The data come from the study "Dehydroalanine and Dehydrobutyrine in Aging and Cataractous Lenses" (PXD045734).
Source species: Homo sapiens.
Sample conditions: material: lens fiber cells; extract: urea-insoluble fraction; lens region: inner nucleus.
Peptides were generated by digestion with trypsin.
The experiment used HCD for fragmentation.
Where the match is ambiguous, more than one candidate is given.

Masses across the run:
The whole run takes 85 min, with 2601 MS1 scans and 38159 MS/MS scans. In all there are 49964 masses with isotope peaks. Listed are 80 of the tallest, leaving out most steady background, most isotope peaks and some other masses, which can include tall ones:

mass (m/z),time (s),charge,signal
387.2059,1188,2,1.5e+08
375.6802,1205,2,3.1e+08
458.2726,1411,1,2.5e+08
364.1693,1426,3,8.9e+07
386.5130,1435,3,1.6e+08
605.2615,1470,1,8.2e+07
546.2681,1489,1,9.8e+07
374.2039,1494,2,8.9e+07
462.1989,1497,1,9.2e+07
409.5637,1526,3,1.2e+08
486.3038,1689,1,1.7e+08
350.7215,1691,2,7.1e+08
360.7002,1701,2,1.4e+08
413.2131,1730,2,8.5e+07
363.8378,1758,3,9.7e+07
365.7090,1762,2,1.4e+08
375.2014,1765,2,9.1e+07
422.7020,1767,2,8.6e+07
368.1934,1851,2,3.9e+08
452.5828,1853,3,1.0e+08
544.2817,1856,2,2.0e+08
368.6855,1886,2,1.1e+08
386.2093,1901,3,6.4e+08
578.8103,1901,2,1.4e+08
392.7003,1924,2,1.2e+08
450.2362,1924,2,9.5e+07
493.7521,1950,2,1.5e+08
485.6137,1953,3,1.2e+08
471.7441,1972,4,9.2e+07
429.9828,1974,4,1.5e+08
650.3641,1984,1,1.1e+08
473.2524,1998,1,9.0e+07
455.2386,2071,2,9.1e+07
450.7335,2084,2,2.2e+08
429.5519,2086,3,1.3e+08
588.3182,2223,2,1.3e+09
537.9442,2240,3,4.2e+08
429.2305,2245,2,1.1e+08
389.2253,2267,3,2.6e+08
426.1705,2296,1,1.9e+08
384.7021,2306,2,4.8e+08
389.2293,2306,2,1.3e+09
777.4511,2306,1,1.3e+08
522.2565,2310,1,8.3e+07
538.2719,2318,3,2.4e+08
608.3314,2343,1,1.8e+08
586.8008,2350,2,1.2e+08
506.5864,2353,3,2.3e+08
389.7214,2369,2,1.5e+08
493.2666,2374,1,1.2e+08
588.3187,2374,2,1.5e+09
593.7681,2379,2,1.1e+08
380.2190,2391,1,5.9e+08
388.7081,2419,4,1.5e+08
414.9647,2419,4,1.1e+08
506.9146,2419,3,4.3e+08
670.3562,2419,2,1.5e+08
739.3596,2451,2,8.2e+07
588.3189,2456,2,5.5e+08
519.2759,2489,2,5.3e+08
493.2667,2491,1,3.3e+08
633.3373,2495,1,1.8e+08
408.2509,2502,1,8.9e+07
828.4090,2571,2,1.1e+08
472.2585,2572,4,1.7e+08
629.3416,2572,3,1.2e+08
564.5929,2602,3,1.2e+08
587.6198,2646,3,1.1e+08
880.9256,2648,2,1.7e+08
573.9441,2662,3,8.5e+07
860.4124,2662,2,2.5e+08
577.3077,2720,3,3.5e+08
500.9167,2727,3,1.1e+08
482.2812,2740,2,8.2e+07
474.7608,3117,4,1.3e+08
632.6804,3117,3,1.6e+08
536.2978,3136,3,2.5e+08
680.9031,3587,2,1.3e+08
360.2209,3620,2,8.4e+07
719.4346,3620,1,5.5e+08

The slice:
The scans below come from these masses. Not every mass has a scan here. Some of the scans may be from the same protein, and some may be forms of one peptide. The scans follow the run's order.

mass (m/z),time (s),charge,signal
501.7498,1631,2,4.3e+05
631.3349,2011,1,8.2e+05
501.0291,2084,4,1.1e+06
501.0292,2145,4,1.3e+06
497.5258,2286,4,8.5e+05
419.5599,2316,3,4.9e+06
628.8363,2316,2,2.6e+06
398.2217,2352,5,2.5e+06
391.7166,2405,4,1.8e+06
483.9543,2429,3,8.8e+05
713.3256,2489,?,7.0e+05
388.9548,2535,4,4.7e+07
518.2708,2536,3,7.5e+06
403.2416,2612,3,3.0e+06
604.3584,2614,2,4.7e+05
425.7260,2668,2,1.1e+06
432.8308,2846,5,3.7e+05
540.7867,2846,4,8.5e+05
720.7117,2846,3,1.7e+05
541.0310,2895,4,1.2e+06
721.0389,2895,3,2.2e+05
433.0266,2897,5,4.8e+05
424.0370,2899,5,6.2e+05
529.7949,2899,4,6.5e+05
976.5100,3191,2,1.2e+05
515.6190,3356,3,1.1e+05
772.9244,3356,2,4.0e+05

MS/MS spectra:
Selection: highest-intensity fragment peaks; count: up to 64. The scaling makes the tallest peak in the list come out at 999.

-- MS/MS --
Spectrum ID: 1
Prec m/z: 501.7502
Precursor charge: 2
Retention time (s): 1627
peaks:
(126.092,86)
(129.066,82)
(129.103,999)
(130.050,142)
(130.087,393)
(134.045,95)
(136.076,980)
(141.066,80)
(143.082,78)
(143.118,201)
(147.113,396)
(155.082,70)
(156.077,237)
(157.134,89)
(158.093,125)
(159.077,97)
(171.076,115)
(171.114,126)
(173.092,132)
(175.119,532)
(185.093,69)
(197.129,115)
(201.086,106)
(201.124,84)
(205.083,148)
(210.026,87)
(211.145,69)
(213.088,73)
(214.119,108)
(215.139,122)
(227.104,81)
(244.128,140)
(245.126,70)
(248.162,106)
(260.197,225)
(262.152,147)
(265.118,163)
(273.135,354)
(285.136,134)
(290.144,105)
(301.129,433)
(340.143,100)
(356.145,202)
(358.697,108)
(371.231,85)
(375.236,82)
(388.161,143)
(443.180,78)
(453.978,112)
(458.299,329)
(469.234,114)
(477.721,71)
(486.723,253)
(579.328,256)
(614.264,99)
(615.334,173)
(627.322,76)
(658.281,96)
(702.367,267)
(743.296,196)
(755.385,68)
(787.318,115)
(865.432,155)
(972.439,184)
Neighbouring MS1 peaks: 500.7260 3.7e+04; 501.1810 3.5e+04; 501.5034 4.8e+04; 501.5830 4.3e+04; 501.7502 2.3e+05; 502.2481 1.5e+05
Match: H(+15.99)FSPEELK
Posterior probability: 30%
Other contenders: n/a
Annotation: 147.113: y(1), 260.197: y(2), 615.334: y(5), 702.367: y(6), 301.129: b(2), 388.161: b(3), 743.296: b(6), 129.103: y(1)-H2O, 130.087: y(1)-NH3, 371.231: y(3)-H2O, 273.135: a(2), 356.145: int(PEE), 443.180: int(SPEE)

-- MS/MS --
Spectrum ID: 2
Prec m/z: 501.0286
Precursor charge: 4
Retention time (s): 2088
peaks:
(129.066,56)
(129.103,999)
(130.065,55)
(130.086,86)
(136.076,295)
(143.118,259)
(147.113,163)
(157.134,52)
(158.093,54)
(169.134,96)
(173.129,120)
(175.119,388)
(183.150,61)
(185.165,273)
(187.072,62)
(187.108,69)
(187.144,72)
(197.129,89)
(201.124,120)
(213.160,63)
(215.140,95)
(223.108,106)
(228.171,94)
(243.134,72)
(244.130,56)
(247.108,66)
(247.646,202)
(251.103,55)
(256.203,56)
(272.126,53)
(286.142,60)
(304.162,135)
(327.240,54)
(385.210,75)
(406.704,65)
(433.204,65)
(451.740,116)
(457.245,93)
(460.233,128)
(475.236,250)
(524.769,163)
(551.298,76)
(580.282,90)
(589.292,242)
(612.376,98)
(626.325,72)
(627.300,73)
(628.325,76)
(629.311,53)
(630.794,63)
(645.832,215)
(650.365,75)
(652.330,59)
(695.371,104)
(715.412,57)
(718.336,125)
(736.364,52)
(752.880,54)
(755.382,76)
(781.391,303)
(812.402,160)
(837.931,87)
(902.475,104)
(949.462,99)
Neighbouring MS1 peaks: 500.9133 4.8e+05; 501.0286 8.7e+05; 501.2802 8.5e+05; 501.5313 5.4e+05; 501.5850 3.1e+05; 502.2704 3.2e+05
Match: VKVLGDVIEVHGKH(+57.02)EER
Posterior probability: 40%
Other contenders: VKVLGDVIEVHGK(+57.02)HEER (30%)
The site of the modification is ambiguous.
Annotation, assuming the first: 175.119: y(1), 304.162: y(2), 433.204: y(3), 755.382: y(5), 812.402: y(6), 406.704: y(6)(2+), 949.462: y(7), 475.236: y(7)(2+), 524.769: y(8)(2+), 589.292: y(9)(2+), 645.832: y(10)(2+), 695.371: y(11)(2+), 752.880: y(12)(2+), 781.391: y(13)(2+), 837.931: y(14)(2+), 228.171: b(2), 327.240: b(3), 612.376: b(6), 158.093: y(1)-NH3, 580.282: y(9)-H2O(2+), 272.126: int(GDV), 286.142: int(LGD), 385.210: int(VLGD)

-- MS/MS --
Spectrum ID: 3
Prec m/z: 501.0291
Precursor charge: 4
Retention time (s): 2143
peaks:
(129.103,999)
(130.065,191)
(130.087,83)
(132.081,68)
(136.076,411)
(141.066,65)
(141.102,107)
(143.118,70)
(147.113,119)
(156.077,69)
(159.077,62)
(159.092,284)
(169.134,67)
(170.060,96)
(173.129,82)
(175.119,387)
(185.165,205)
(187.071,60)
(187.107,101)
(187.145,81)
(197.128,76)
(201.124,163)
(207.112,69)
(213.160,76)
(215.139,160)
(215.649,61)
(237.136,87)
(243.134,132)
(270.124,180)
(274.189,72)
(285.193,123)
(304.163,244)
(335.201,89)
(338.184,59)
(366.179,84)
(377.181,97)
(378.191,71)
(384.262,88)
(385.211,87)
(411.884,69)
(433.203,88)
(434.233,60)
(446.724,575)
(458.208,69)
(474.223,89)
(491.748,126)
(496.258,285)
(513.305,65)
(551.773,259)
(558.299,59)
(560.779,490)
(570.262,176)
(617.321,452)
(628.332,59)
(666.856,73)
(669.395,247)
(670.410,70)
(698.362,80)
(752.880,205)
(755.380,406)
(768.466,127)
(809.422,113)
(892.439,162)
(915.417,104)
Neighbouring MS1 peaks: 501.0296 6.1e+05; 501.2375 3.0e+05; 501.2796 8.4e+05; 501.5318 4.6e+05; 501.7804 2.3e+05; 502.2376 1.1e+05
Match: VK(+57.02)VLGDVIEVHGKHEER
Posterior probability: 45%
Other contenders: (+57.02)-VKVLGDVIEVHGKHEER (25%)
The site of the modification is ambiguous.
Annotation, assuming the first: 175.119: y(1), 304.163: y(2), 433.203: y(3), 570.262: y(4), 698.362: y(5), 755.380: y(6), 378.191: y(6)(2+), 892.439: y(7), 446.724: y(7)(2+), 496.258: y(8)(2+), 560.779: y(9)(2+), 617.321: y(10)(2+), 411.884: y(10)(3+), 666.856: y(11)(2+), 752.880: y(13)(2+), 809.422: y(14)(2+), 285.193: b(2), 384.262: b(3), 669.395: b(6), 335.201: b(6)(2+), 768.466: b(7), 551.773: y(9)-H2O(2+), 185.165: int(VL-CO), 213.160: int(VL), 215.139: int(IE-CO), 237.136: int(VH), 243.134: int(IE), 366.179: int(EVH), 385.211: int(VLGD)

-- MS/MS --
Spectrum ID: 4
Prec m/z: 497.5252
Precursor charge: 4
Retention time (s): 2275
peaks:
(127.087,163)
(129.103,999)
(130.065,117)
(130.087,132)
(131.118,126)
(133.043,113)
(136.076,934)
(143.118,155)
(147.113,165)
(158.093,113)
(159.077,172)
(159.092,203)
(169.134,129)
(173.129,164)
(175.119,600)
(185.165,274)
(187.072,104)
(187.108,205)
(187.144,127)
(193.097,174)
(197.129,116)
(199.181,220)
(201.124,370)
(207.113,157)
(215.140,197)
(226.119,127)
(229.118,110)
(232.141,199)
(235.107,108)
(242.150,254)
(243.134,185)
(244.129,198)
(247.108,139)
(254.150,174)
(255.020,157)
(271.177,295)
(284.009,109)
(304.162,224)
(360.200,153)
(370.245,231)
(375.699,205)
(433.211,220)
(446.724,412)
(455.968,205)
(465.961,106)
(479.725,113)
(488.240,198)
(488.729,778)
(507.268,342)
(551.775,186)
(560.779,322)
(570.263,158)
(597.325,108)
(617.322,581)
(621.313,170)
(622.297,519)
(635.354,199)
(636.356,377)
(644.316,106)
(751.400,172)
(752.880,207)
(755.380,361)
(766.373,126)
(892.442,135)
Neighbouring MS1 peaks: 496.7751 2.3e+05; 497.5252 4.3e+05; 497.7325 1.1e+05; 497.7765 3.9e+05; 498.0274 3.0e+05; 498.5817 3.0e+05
Match: VK(+43.01)VLGDVIEVHGKHEER
Posterior probability: 75%
Other contenders: (+43.01)-VKVLGDVIEVHGKHEER (15%)
The site of the modification is ambiguous.
Annotation, assuming the first: 175.119: y(1), 304.162: y(2), 570.263: y(4), 755.380: y(6), 892.442: y(7), 446.724: y(7)(2+), 560.779: y(9)(2+), 617.322: y(10)(2+), 752.880: y(13)(2+), 271.177: b(2), 370.245: b(3), 158.093: y(1)-NH3, 551.775: y(9)-H2O(2+), 254.150: b(2)-NH3, 127.087: b(2)-H2O(2+), 636.356: b(12)-H2O(2+)

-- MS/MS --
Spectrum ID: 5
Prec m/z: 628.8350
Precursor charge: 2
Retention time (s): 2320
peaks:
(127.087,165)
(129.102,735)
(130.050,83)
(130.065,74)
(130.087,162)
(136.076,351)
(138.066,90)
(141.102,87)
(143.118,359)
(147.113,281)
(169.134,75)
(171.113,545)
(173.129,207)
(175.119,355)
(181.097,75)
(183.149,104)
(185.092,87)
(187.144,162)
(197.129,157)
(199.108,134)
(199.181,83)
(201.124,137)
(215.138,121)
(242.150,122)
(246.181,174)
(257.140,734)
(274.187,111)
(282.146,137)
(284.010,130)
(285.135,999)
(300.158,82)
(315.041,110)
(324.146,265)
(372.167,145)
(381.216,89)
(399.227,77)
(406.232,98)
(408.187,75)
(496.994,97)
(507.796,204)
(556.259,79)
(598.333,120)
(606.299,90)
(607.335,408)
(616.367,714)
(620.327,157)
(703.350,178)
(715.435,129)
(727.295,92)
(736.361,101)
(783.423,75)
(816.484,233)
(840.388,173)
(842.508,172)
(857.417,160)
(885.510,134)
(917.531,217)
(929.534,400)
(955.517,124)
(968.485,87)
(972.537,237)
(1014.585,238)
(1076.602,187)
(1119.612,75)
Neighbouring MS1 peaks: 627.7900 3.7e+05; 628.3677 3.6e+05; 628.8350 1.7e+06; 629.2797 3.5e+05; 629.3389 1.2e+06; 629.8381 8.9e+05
Match: HFSPEELK(+43.01)VK
Posterior probability: 90%
Other contenders: n/a
Annotation: 147.113: y(1), 246.181: y(2), 885.510: y(7), 972.537: y(8), 1119.612: y(9), 285.135: b(2), 372.167: b(3), 840.388: b(7), 129.102: y(1)-H2O, 130.087: y(1)-NH3, 955.517: y(8)-NH3, 257.140: a(2), 620.327: precursor-NH3(2+)

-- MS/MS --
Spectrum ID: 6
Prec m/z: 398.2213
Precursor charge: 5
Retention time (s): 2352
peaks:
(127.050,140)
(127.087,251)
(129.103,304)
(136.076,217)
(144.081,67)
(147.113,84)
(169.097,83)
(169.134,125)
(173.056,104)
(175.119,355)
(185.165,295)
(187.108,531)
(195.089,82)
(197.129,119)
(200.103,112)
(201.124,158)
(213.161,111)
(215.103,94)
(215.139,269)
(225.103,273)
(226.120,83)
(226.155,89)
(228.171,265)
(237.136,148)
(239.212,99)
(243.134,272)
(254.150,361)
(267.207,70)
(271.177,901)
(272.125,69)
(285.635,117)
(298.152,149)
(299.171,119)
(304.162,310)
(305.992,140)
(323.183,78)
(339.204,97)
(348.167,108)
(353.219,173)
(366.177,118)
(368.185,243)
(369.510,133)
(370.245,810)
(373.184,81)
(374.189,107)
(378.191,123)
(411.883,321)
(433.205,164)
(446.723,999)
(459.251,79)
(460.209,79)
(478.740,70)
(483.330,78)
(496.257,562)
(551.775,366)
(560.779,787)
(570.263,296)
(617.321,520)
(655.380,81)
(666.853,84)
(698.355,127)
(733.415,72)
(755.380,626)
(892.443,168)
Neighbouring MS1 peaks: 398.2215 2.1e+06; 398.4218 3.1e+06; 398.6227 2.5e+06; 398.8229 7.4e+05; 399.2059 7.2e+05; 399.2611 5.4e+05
Match: (+43.01)-VKVLGDVIEVHGKHEER
Posterior probability: 45%
Other contenders: VK(+43.01)VLGDVIEVHGKHEER (45%)
The site of the modification is ambiguous.
Annotation, assuming the first: 175.119: y(1), 304.162: y(2), 433.205: y(3), 570.263: y(4), 285.635: y(4)(2+), 698.355: y(5), 755.380: y(6), 378.191: y(6)(2+), 892.443: y(7), 446.723: y(7)(2+), 298.152: y(7)(3+), 496.257: y(8)(2+), 560.779: y(9)(2+), 374.189: y(9)(3+), 617.321: y(10)(2+), 411.883: y(10)(3+), 666.853: y(11)(2+), 271.177: b(2), 370.245: b(3), 483.330: b(4), 655.380: b(6), 551.775: y(9)-H2O(2+), 254.150: b(2)-NH3, 127.087: b(2)-H2O(2+), 353.219: b(3)-NH3, 173.056: int(GD), 185.165: int(VL-CO), 187.108: int(DV-CO), 195.089: int(HG), 213.161: int(VL), 215.103: int(DV), 215.139: int(IE-CO), 228.171: int(KV), 237.136: int(VH), 243.134: int(IE), 272.125: int(GDV), 323.183: int(HGK), 348.167: int(EVH-H2O), 366.177: int(EVH)

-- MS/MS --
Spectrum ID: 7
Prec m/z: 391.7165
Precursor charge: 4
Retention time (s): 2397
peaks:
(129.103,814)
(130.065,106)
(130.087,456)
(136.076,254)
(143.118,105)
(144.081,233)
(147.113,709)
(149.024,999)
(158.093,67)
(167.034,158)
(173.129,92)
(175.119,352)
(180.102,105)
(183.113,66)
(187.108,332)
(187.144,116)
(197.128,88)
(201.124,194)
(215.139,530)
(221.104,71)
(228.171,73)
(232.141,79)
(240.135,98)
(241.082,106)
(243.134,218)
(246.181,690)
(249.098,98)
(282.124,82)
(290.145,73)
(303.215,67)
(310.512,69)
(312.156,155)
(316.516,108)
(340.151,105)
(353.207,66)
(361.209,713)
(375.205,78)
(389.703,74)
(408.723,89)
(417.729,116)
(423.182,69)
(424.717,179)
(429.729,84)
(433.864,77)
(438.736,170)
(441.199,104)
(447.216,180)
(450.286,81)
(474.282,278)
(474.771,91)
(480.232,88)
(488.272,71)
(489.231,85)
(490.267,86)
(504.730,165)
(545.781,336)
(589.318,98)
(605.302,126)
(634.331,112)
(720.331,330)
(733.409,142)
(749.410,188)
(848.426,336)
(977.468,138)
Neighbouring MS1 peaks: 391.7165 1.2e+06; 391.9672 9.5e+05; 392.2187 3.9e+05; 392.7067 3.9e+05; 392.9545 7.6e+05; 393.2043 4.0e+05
Match: LEKDRFSVN(+0.98)LDVK
Posterior probability: 40%
Other contenders: n/a
Annotation: 147.113: y(1), 246.181: y(2), 361.209: y(3), 589.318: y(5), 243.134: b(2), 438.736: b(7)(2+), 488.272: b(8)(2+), 545.781: b(9)(2+), 129.103: y(1)-H2O, 130.087: y(1)-NH3, 228.171: y(2)-H2O, 429.729: b(7)-H2O(2+), 215.139: a(2)

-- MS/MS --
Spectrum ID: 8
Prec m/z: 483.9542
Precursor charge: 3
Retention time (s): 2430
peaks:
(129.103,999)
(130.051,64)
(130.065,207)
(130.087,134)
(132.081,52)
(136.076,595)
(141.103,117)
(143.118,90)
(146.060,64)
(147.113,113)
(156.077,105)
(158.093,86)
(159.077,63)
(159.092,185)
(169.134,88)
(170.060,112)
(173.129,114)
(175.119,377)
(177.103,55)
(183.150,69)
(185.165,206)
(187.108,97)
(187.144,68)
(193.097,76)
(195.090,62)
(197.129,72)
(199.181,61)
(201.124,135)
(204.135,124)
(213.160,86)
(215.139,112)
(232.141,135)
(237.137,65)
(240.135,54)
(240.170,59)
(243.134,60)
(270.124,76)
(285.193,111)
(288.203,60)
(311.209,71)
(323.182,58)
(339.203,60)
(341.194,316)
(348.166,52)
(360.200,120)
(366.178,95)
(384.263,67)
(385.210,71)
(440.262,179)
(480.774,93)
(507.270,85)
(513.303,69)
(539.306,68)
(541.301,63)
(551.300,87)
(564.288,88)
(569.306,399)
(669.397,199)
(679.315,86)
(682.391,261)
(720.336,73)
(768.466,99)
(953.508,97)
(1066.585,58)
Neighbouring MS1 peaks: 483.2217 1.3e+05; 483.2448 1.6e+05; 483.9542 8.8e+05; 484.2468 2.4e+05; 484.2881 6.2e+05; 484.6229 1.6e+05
Match: (+57.02)-VKVLGDVIEVHGK
Posterior probability: 55%
Other contenders: VK(+57.02)VLGDVIEVHGK (15%)
The site of the modification is ambiguous.
Annotation, assuming the first: 147.113: y(1), 204.135: y(2), 341.194: y(3), 440.262: y(4), 569.306: y(5), 682.391: y(6), 953.508: y(9), 1066.585: y(10), 285.193: b(2), 384.263: b(3), 669.397: b(6), 768.466: b(7), 130.087: y(1)-NH3, 187.108: y(2)-NH3, 323.182: y(3)-H2O, 551.300: y(5)-H2O, 240.170: b(4)-H2O(2+), 129.103: a(1), 185.165: int(VL-CO), 213.160: int(VL), 215.139: int(IE-CO), 237.137: int(VH), 243.134: int(IE), 348.166: int(EVH-H2O), 366.178: int(EVH), 385.210: int(VLGD)

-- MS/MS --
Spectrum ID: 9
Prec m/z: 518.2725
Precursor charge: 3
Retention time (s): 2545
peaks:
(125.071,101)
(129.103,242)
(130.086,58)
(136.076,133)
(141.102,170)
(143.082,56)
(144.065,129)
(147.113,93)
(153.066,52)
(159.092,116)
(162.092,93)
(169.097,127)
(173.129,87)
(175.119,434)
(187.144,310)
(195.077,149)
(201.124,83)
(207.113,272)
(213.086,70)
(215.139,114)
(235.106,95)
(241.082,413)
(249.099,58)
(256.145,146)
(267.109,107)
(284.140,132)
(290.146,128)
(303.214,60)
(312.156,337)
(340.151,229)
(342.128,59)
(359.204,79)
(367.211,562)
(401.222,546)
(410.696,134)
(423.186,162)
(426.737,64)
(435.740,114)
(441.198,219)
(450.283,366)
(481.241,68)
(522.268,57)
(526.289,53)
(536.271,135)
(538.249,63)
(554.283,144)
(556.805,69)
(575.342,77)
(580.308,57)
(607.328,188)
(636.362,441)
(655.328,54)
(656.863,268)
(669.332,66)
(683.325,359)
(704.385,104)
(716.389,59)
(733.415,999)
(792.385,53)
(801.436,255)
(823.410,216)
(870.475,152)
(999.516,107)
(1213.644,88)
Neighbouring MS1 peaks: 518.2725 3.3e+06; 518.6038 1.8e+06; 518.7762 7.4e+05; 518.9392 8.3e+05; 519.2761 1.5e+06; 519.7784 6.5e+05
Match: N(+0.98)PEVIPTAAARAGQ(+0.98)R
Posterior probability: 95%
Other contenders: n/a
Annotation: 175.119: y(1), 801.436: y(8), 401.222: y(8)(2+), 999.516: y(10), 556.805: y(11)(2+), 213.086: b(2), 342.128: b(3), 441.198: b(4), 554.283: b(5), 823.410: b(8), 195.077: b(2)-H2O, 423.186: b(4)-H2O, 536.271: b(5)-H2O, 526.289: a(5)

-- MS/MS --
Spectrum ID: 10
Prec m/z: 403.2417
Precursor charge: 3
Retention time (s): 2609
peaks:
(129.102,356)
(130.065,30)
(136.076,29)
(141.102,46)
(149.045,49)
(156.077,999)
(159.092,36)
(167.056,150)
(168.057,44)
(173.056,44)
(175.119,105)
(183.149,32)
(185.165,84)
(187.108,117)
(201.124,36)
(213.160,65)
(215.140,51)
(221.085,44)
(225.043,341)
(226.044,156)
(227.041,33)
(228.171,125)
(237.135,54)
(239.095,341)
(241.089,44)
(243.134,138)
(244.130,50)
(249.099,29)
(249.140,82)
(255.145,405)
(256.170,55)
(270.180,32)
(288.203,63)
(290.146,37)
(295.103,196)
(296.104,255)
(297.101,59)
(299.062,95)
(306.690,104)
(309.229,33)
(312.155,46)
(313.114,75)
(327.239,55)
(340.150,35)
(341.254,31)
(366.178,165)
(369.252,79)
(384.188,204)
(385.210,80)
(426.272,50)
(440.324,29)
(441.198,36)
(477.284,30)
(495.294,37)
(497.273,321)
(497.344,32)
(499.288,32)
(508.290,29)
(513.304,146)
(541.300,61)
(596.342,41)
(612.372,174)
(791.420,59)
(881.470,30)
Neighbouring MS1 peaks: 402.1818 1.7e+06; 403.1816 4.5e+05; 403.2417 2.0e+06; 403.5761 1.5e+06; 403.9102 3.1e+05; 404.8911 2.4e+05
Match: VKVLGDVIEVH
Posterior probability: 99%
Other contenders: n/a
Annotation: 156.077: y(1), 255.145: y(2), 384.188: y(3), 497.273: y(4), 249.140: y(4)(2+), 596.342: y(5), 881.470: y(8), 228.171: b(2), 327.239: b(3), 440.324: b(4), 497.344: b(5), 612.372: b(6), 306.690: b(6)(2+), 477.284: b(9)(2+), 237.135: y(2)-H2O, 366.178: y(3)-H2O, 309.229: b(3)-H2O, 173.056: int(GD), 185.165: int(VL-CO), 213.160: int(VL), 215.140: int(IE-CO), 243.134: int(IE), 270.180: int(VLG), 341.254: int(KVL), 385.210: int(VLGD)

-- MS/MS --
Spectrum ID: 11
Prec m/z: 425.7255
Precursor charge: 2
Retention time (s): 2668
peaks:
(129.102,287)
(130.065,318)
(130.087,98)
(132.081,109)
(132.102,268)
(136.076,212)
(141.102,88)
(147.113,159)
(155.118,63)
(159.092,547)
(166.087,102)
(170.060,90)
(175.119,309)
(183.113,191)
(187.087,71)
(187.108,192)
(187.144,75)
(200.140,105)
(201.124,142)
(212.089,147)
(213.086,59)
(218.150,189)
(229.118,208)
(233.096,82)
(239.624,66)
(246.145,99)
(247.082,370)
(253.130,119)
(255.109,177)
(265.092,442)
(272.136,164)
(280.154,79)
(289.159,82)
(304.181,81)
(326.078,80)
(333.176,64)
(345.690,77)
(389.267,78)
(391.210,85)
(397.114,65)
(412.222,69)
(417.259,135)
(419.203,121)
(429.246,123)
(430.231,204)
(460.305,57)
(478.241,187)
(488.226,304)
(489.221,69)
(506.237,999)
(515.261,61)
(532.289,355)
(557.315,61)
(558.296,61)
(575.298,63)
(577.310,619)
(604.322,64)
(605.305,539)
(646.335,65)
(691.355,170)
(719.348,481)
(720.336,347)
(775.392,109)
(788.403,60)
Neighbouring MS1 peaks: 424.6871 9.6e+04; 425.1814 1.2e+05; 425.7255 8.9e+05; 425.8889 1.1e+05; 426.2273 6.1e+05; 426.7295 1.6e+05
Match: DRFSVNL
Posterior probability: 95%
Other contenders: n/a
Annotation: 132.102: y(1), 246.145: y(2), 272.136: b(2), 419.203: b(3), 506.237: b(4), 605.305: b(5), 719.348: b(6), 229.118: y(2)-NH3, 255.109: b(2)-NH3, 488.226: b(4)-H2O, 391.210: a(3), 478.241: a(4), 577.310: a(5), 691.355: a(6)

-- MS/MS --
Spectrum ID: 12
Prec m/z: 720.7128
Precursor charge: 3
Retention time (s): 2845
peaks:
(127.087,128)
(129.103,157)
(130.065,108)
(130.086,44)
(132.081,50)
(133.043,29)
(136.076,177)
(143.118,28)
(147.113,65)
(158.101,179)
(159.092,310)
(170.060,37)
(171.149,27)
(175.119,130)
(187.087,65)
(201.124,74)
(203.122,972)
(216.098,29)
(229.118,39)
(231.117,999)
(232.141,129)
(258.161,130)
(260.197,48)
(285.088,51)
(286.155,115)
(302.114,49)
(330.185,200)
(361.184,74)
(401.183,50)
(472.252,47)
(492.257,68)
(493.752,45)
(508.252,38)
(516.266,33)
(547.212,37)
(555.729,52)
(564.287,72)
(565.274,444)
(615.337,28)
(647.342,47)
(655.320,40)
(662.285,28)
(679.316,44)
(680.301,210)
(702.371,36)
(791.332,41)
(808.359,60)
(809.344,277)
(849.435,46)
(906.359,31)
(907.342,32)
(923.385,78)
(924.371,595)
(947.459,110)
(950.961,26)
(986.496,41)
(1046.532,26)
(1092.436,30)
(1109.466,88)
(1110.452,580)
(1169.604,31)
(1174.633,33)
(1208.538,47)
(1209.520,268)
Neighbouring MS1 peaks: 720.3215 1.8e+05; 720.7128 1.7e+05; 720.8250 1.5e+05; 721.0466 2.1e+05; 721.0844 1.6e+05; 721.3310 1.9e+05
Match: DRFSVNLDVKHFSPEELK
Posterior probability: 90%
Other contenders: n/a
Annotation: 147.113: y(1), 260.197: y(2), 615.337: y(5), 702.371: y(6), 849.435: y(7), 986.496: y(8), 493.752: y(8)(2+), 947.459: b(8), 1046.532: b(9), 1174.633: b(10), 950.961: b(16)(2+), 129.103: y(1)-H2O, 130.086: y(1)-NH3, 647.342: b(11)-H2O(2+)
Likely interfering peptide: MVVWDEDGFQGR [z=2] - 175.119: y(1), 231.117: b(2), 232.141: y(2), 330.185: b(3), 516.266: b(4), 564.287: y(5), 679.316: y(6), 808.359: y(7), 923.385: y(8), 1109.466: y(9), 1208.538: y(10)

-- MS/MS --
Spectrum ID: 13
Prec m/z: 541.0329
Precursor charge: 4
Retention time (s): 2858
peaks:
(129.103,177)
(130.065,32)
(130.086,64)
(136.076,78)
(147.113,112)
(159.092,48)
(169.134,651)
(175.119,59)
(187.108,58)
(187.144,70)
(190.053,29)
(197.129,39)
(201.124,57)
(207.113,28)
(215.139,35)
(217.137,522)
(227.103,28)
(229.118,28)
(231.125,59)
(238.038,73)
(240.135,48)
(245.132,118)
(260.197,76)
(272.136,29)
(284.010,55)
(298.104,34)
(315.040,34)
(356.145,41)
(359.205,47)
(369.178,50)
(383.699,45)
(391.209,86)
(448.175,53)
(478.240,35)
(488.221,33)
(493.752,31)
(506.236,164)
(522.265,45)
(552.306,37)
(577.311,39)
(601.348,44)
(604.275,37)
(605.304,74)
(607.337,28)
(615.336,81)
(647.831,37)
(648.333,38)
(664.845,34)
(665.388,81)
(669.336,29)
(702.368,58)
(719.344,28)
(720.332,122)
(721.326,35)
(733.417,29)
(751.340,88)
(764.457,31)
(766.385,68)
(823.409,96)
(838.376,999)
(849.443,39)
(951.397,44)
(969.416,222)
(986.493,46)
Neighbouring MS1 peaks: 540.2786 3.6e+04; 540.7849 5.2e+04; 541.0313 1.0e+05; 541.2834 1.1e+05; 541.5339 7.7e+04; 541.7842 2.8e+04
Relative to scan 12, this peptide measures about 0.99 Da heavier. Recurring here: that scan's y(1), y(2), y(5), y(6), y(7), y(8) and y(8)(2+).
Match: DRFSVN(+0.98)LDVKHFSPEELK
Posterior probability: 85%
Other contenders: DRFSVNLDVKHFSPEELK via the M+1 peak (15%)
The extra dalton could be deamidation or an isotope peak.
Annotation, assuming the first: 147.113: y(1), 260.197: y(2), 615.336: y(5), 702.368: y(6), 849.443: y(7), 986.493: y(8), 493.752: y(8)(2+), 607.337: y(10)(2+), 664.845: y(11)(2+), 272.136: b(2), 506.236: b(4), 605.304: b(5), 720.332: b(6), 129.103: y(1)-H2O, 130.086: y(1)-NH3, 488.221: b(4)-H2O, 647.831: b(11)-H2O(2+), 391.209: a(3), 478.240: a(4), 577.311: a(5), 356.145: int(PEE), 648.333: b(11)-H2O(2+) M+1

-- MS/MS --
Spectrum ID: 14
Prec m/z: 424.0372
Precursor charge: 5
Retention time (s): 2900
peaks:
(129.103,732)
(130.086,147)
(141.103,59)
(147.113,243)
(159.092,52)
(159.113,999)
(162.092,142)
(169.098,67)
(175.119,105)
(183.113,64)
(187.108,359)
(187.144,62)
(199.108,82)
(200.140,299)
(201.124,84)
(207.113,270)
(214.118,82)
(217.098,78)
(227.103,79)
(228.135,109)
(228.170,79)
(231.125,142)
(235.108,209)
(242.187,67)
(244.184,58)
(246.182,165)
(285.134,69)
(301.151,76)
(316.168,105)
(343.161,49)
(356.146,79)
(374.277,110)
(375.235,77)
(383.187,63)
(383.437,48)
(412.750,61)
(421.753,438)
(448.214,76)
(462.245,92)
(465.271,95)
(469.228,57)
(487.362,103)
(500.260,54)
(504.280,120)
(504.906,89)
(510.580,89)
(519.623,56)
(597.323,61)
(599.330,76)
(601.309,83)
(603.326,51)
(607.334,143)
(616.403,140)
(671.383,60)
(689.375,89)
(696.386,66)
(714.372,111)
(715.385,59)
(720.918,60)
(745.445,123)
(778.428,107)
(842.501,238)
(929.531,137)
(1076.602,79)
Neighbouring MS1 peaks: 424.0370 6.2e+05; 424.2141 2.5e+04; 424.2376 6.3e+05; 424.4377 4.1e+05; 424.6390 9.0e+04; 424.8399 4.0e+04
Match: FSVNLDVKHFSPEELKVK
Posterior probability: 99%
Other contenders: n/a
Annotation: 147.113: y(1), 246.182: y(2), 374.277: y(3), 487.362: y(4), 244.184: y(4)(2+), 616.403: y(5), 745.445: y(6), 842.501: y(7), 421.753: y(7)(2+), 929.531: y(8), 465.271: y(8)(2+), 1076.602: y(9), 607.334: y(10)(2+), 671.383: y(11)(2+), 720.918: y(12)(2+), 778.428: y(13)(2+), 235.108: b(2), 129.103: y(1)-H2O, 130.086: y(1)-NH3, 228.170: y(2)-H2O, 412.750: y(7)-H2O(2+), 217.098: b(2)-H2O, 316.168: b(3)-H2O, 207.113: a(2), 301.151: int(SVN), 343.161: int(NLD), 356.146: int(PEE), 469.228: int(PEEL), 500.260: int(KHFS), 597.323: int(PEELK)

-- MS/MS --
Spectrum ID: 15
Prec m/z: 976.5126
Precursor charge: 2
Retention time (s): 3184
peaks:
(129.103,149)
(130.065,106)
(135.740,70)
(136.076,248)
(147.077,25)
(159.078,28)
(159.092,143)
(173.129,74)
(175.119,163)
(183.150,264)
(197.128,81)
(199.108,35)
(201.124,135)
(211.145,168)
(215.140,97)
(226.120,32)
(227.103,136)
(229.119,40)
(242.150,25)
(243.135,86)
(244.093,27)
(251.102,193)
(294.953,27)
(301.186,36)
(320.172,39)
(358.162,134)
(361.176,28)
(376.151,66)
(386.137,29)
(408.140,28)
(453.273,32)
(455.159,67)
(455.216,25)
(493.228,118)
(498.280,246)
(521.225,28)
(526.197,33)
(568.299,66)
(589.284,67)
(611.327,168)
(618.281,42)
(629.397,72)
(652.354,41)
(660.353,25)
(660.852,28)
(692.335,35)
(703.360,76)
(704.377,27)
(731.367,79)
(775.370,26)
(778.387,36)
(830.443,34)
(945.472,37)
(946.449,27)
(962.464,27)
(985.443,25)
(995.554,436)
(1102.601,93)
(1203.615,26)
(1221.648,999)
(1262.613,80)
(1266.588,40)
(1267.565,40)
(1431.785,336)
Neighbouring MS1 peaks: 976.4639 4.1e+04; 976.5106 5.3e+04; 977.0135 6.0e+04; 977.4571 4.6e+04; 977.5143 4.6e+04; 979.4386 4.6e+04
Match: LEN(+0.98)YPIPEPGPN(+0.98)EVLLR
Posterior probability: 99%
Other contenders: n/a
Annotation: 175.119: y(1), 629.397: y(5), 995.554: y(9), 498.280: y(9)(2+), 1221.648: y(11), 611.327: y(11)(2+), 1431.785: y(13), 243.135: b(2), 358.162: b(3), 521.225: b(4), 618.281: b(5), 731.367: b(6), 215.140: a(2), 493.228: a(4), 183.150: int(PI-CO), 199.108: int(PE-CO), 201.124: int(EV-CO), 211.145: int(PI), 227.103: int(PE), 229.119: int(EV), 376.151: int(N(+0.98)YP), 408.140: int(EN(+0.98)Y), 136.076: imm. Y

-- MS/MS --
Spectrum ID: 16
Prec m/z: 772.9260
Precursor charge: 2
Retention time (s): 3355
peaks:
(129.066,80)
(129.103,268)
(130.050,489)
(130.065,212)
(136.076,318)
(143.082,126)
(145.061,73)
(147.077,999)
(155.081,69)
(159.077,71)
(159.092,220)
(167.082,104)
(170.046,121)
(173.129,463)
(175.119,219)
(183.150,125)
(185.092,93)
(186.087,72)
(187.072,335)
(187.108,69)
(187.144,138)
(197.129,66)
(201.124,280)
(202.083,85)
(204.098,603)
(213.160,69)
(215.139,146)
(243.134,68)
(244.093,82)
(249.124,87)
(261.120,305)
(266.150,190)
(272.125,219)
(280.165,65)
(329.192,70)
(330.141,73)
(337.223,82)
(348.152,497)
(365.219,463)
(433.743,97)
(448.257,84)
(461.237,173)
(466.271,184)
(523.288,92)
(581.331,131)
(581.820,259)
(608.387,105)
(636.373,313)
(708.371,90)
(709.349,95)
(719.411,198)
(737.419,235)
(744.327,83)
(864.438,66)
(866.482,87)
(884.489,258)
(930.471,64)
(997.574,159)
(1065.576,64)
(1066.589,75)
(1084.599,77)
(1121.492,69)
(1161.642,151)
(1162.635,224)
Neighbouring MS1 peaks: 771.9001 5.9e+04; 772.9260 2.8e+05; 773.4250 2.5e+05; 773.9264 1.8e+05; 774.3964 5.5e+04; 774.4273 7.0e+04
Match: TVPPAVTGITFLSGGQ
Posterior probability: 99%
Other contenders: n/a
Annotation: 147.077: y(1), 204.098: y(2), 261.120: y(3), 348.152: y(4), 461.237: y(5), 709.349: y(7), 201.124: b(2), 466.271: b(5), 1084.599: b(11), 129.066: y(1)-H2O, 130.050: y(1)-NH3, 186.087: y(2)-H2O, 187.072: y(2)-NH3, 244.093: y(3)-NH3, 330.141: y(4)-H2O, 280.165: b(3)-H2O, 448.257: b(5)-H2O, 1066.589: b(11)-H2O, 173.129: a(2), 145.061: int(SG), 159.077: int(TG), 187.144: int(IT-CO), 197.129: int(VP), 202.083: int(SGG), 215.139: int(IT), 249.124: int(TF), 266.150: int(PPA), 365.219: int(VPPA), 523.288: int(PPAVTG)

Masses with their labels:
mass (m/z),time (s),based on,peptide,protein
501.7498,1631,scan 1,H(+15.99)FSPEELK (only a guess),"CRYAB, if the peptide is right"
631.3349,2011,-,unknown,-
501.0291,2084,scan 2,VKVLGDVIEVHGKH(+57.02)EER (only a guess),"CRYAB, if the peptide is right"
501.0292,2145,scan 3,VK(+57.02)VLGDVIEVHGKHEER (only a guess),"CRYAB, if the peptide is right"
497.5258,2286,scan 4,VK(+43.01)VLGDVIEVHGKHEER (site uncertain),CRYAB
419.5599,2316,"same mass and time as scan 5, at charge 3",HFSPEELK(+43.01)VK,CRYAB
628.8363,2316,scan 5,HFSPEELK(+43.01)VK,CRYAB
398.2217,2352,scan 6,(+43.01)-VKVLGDVIEVHGKHEER (site uncertain),CRYAB
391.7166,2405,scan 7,LEKDRFSVN(+0.98)LDVK (only a guess),"CRYAB, if the peptide is right"
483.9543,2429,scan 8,(+57.02)-VKVLGDVIEVHGK (uncertain),"CRYAB, if the peptide is right"
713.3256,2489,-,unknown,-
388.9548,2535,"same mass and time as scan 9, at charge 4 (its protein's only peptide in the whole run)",N(+0.98)PEVIPTAAARAGQ(+0.98)R,CBY3 (rests on one peptide)
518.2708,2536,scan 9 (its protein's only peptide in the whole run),N(+0.98)PEVIPTAAARAGQ(+0.98)R,CBY3 (rests on one peptide)
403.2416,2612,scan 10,VKVLGDVIEVH,CRYAB
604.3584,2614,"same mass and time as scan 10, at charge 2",VKVLGDVIEVH,CRYAB
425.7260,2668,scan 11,DRFSVNL,CRYAB
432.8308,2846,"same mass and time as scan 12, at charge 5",DRFSVNLDVKHFSPEELK,CRYAB
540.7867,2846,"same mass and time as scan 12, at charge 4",DRFSVNLDVKHFSPEELK,CRYAB
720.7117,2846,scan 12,DRFSVNLDVKHFSPEELK,CRYAB
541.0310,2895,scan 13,DRFSVN(+0.98)LDVKHFSPEELK,CRYAB
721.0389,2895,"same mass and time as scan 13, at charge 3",DRFSVN(+0.98)LDVKHFSPEELK,CRYAB
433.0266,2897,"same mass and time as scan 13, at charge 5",DRFSVN(+0.98)LDVKHFSPEELK,CRYAB
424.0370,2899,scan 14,FSVNLDVKHFSPEELKVK,CRYAB
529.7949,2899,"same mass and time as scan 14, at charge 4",FSVNLDVKHFSPEELKVK,CRYAB
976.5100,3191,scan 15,LEN(+0.98)YPIPEPGPN(+0.98)EVLLR,SORD
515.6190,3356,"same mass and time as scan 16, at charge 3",TVPPAVTGITFLSGGQ,ALDOA
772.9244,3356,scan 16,TVPPAVTGITFLSGGQ,ALDOA

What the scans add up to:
- Scans 4, 5, 6, 10, 11, 12, 13 and 14: 6 peptides of Alpha-crystallin B chain (CRYAB, P02511). These scans cover residues 73-107 of its 175 residues. Scans 1, 2, 3, 7 and 8 may belong here too.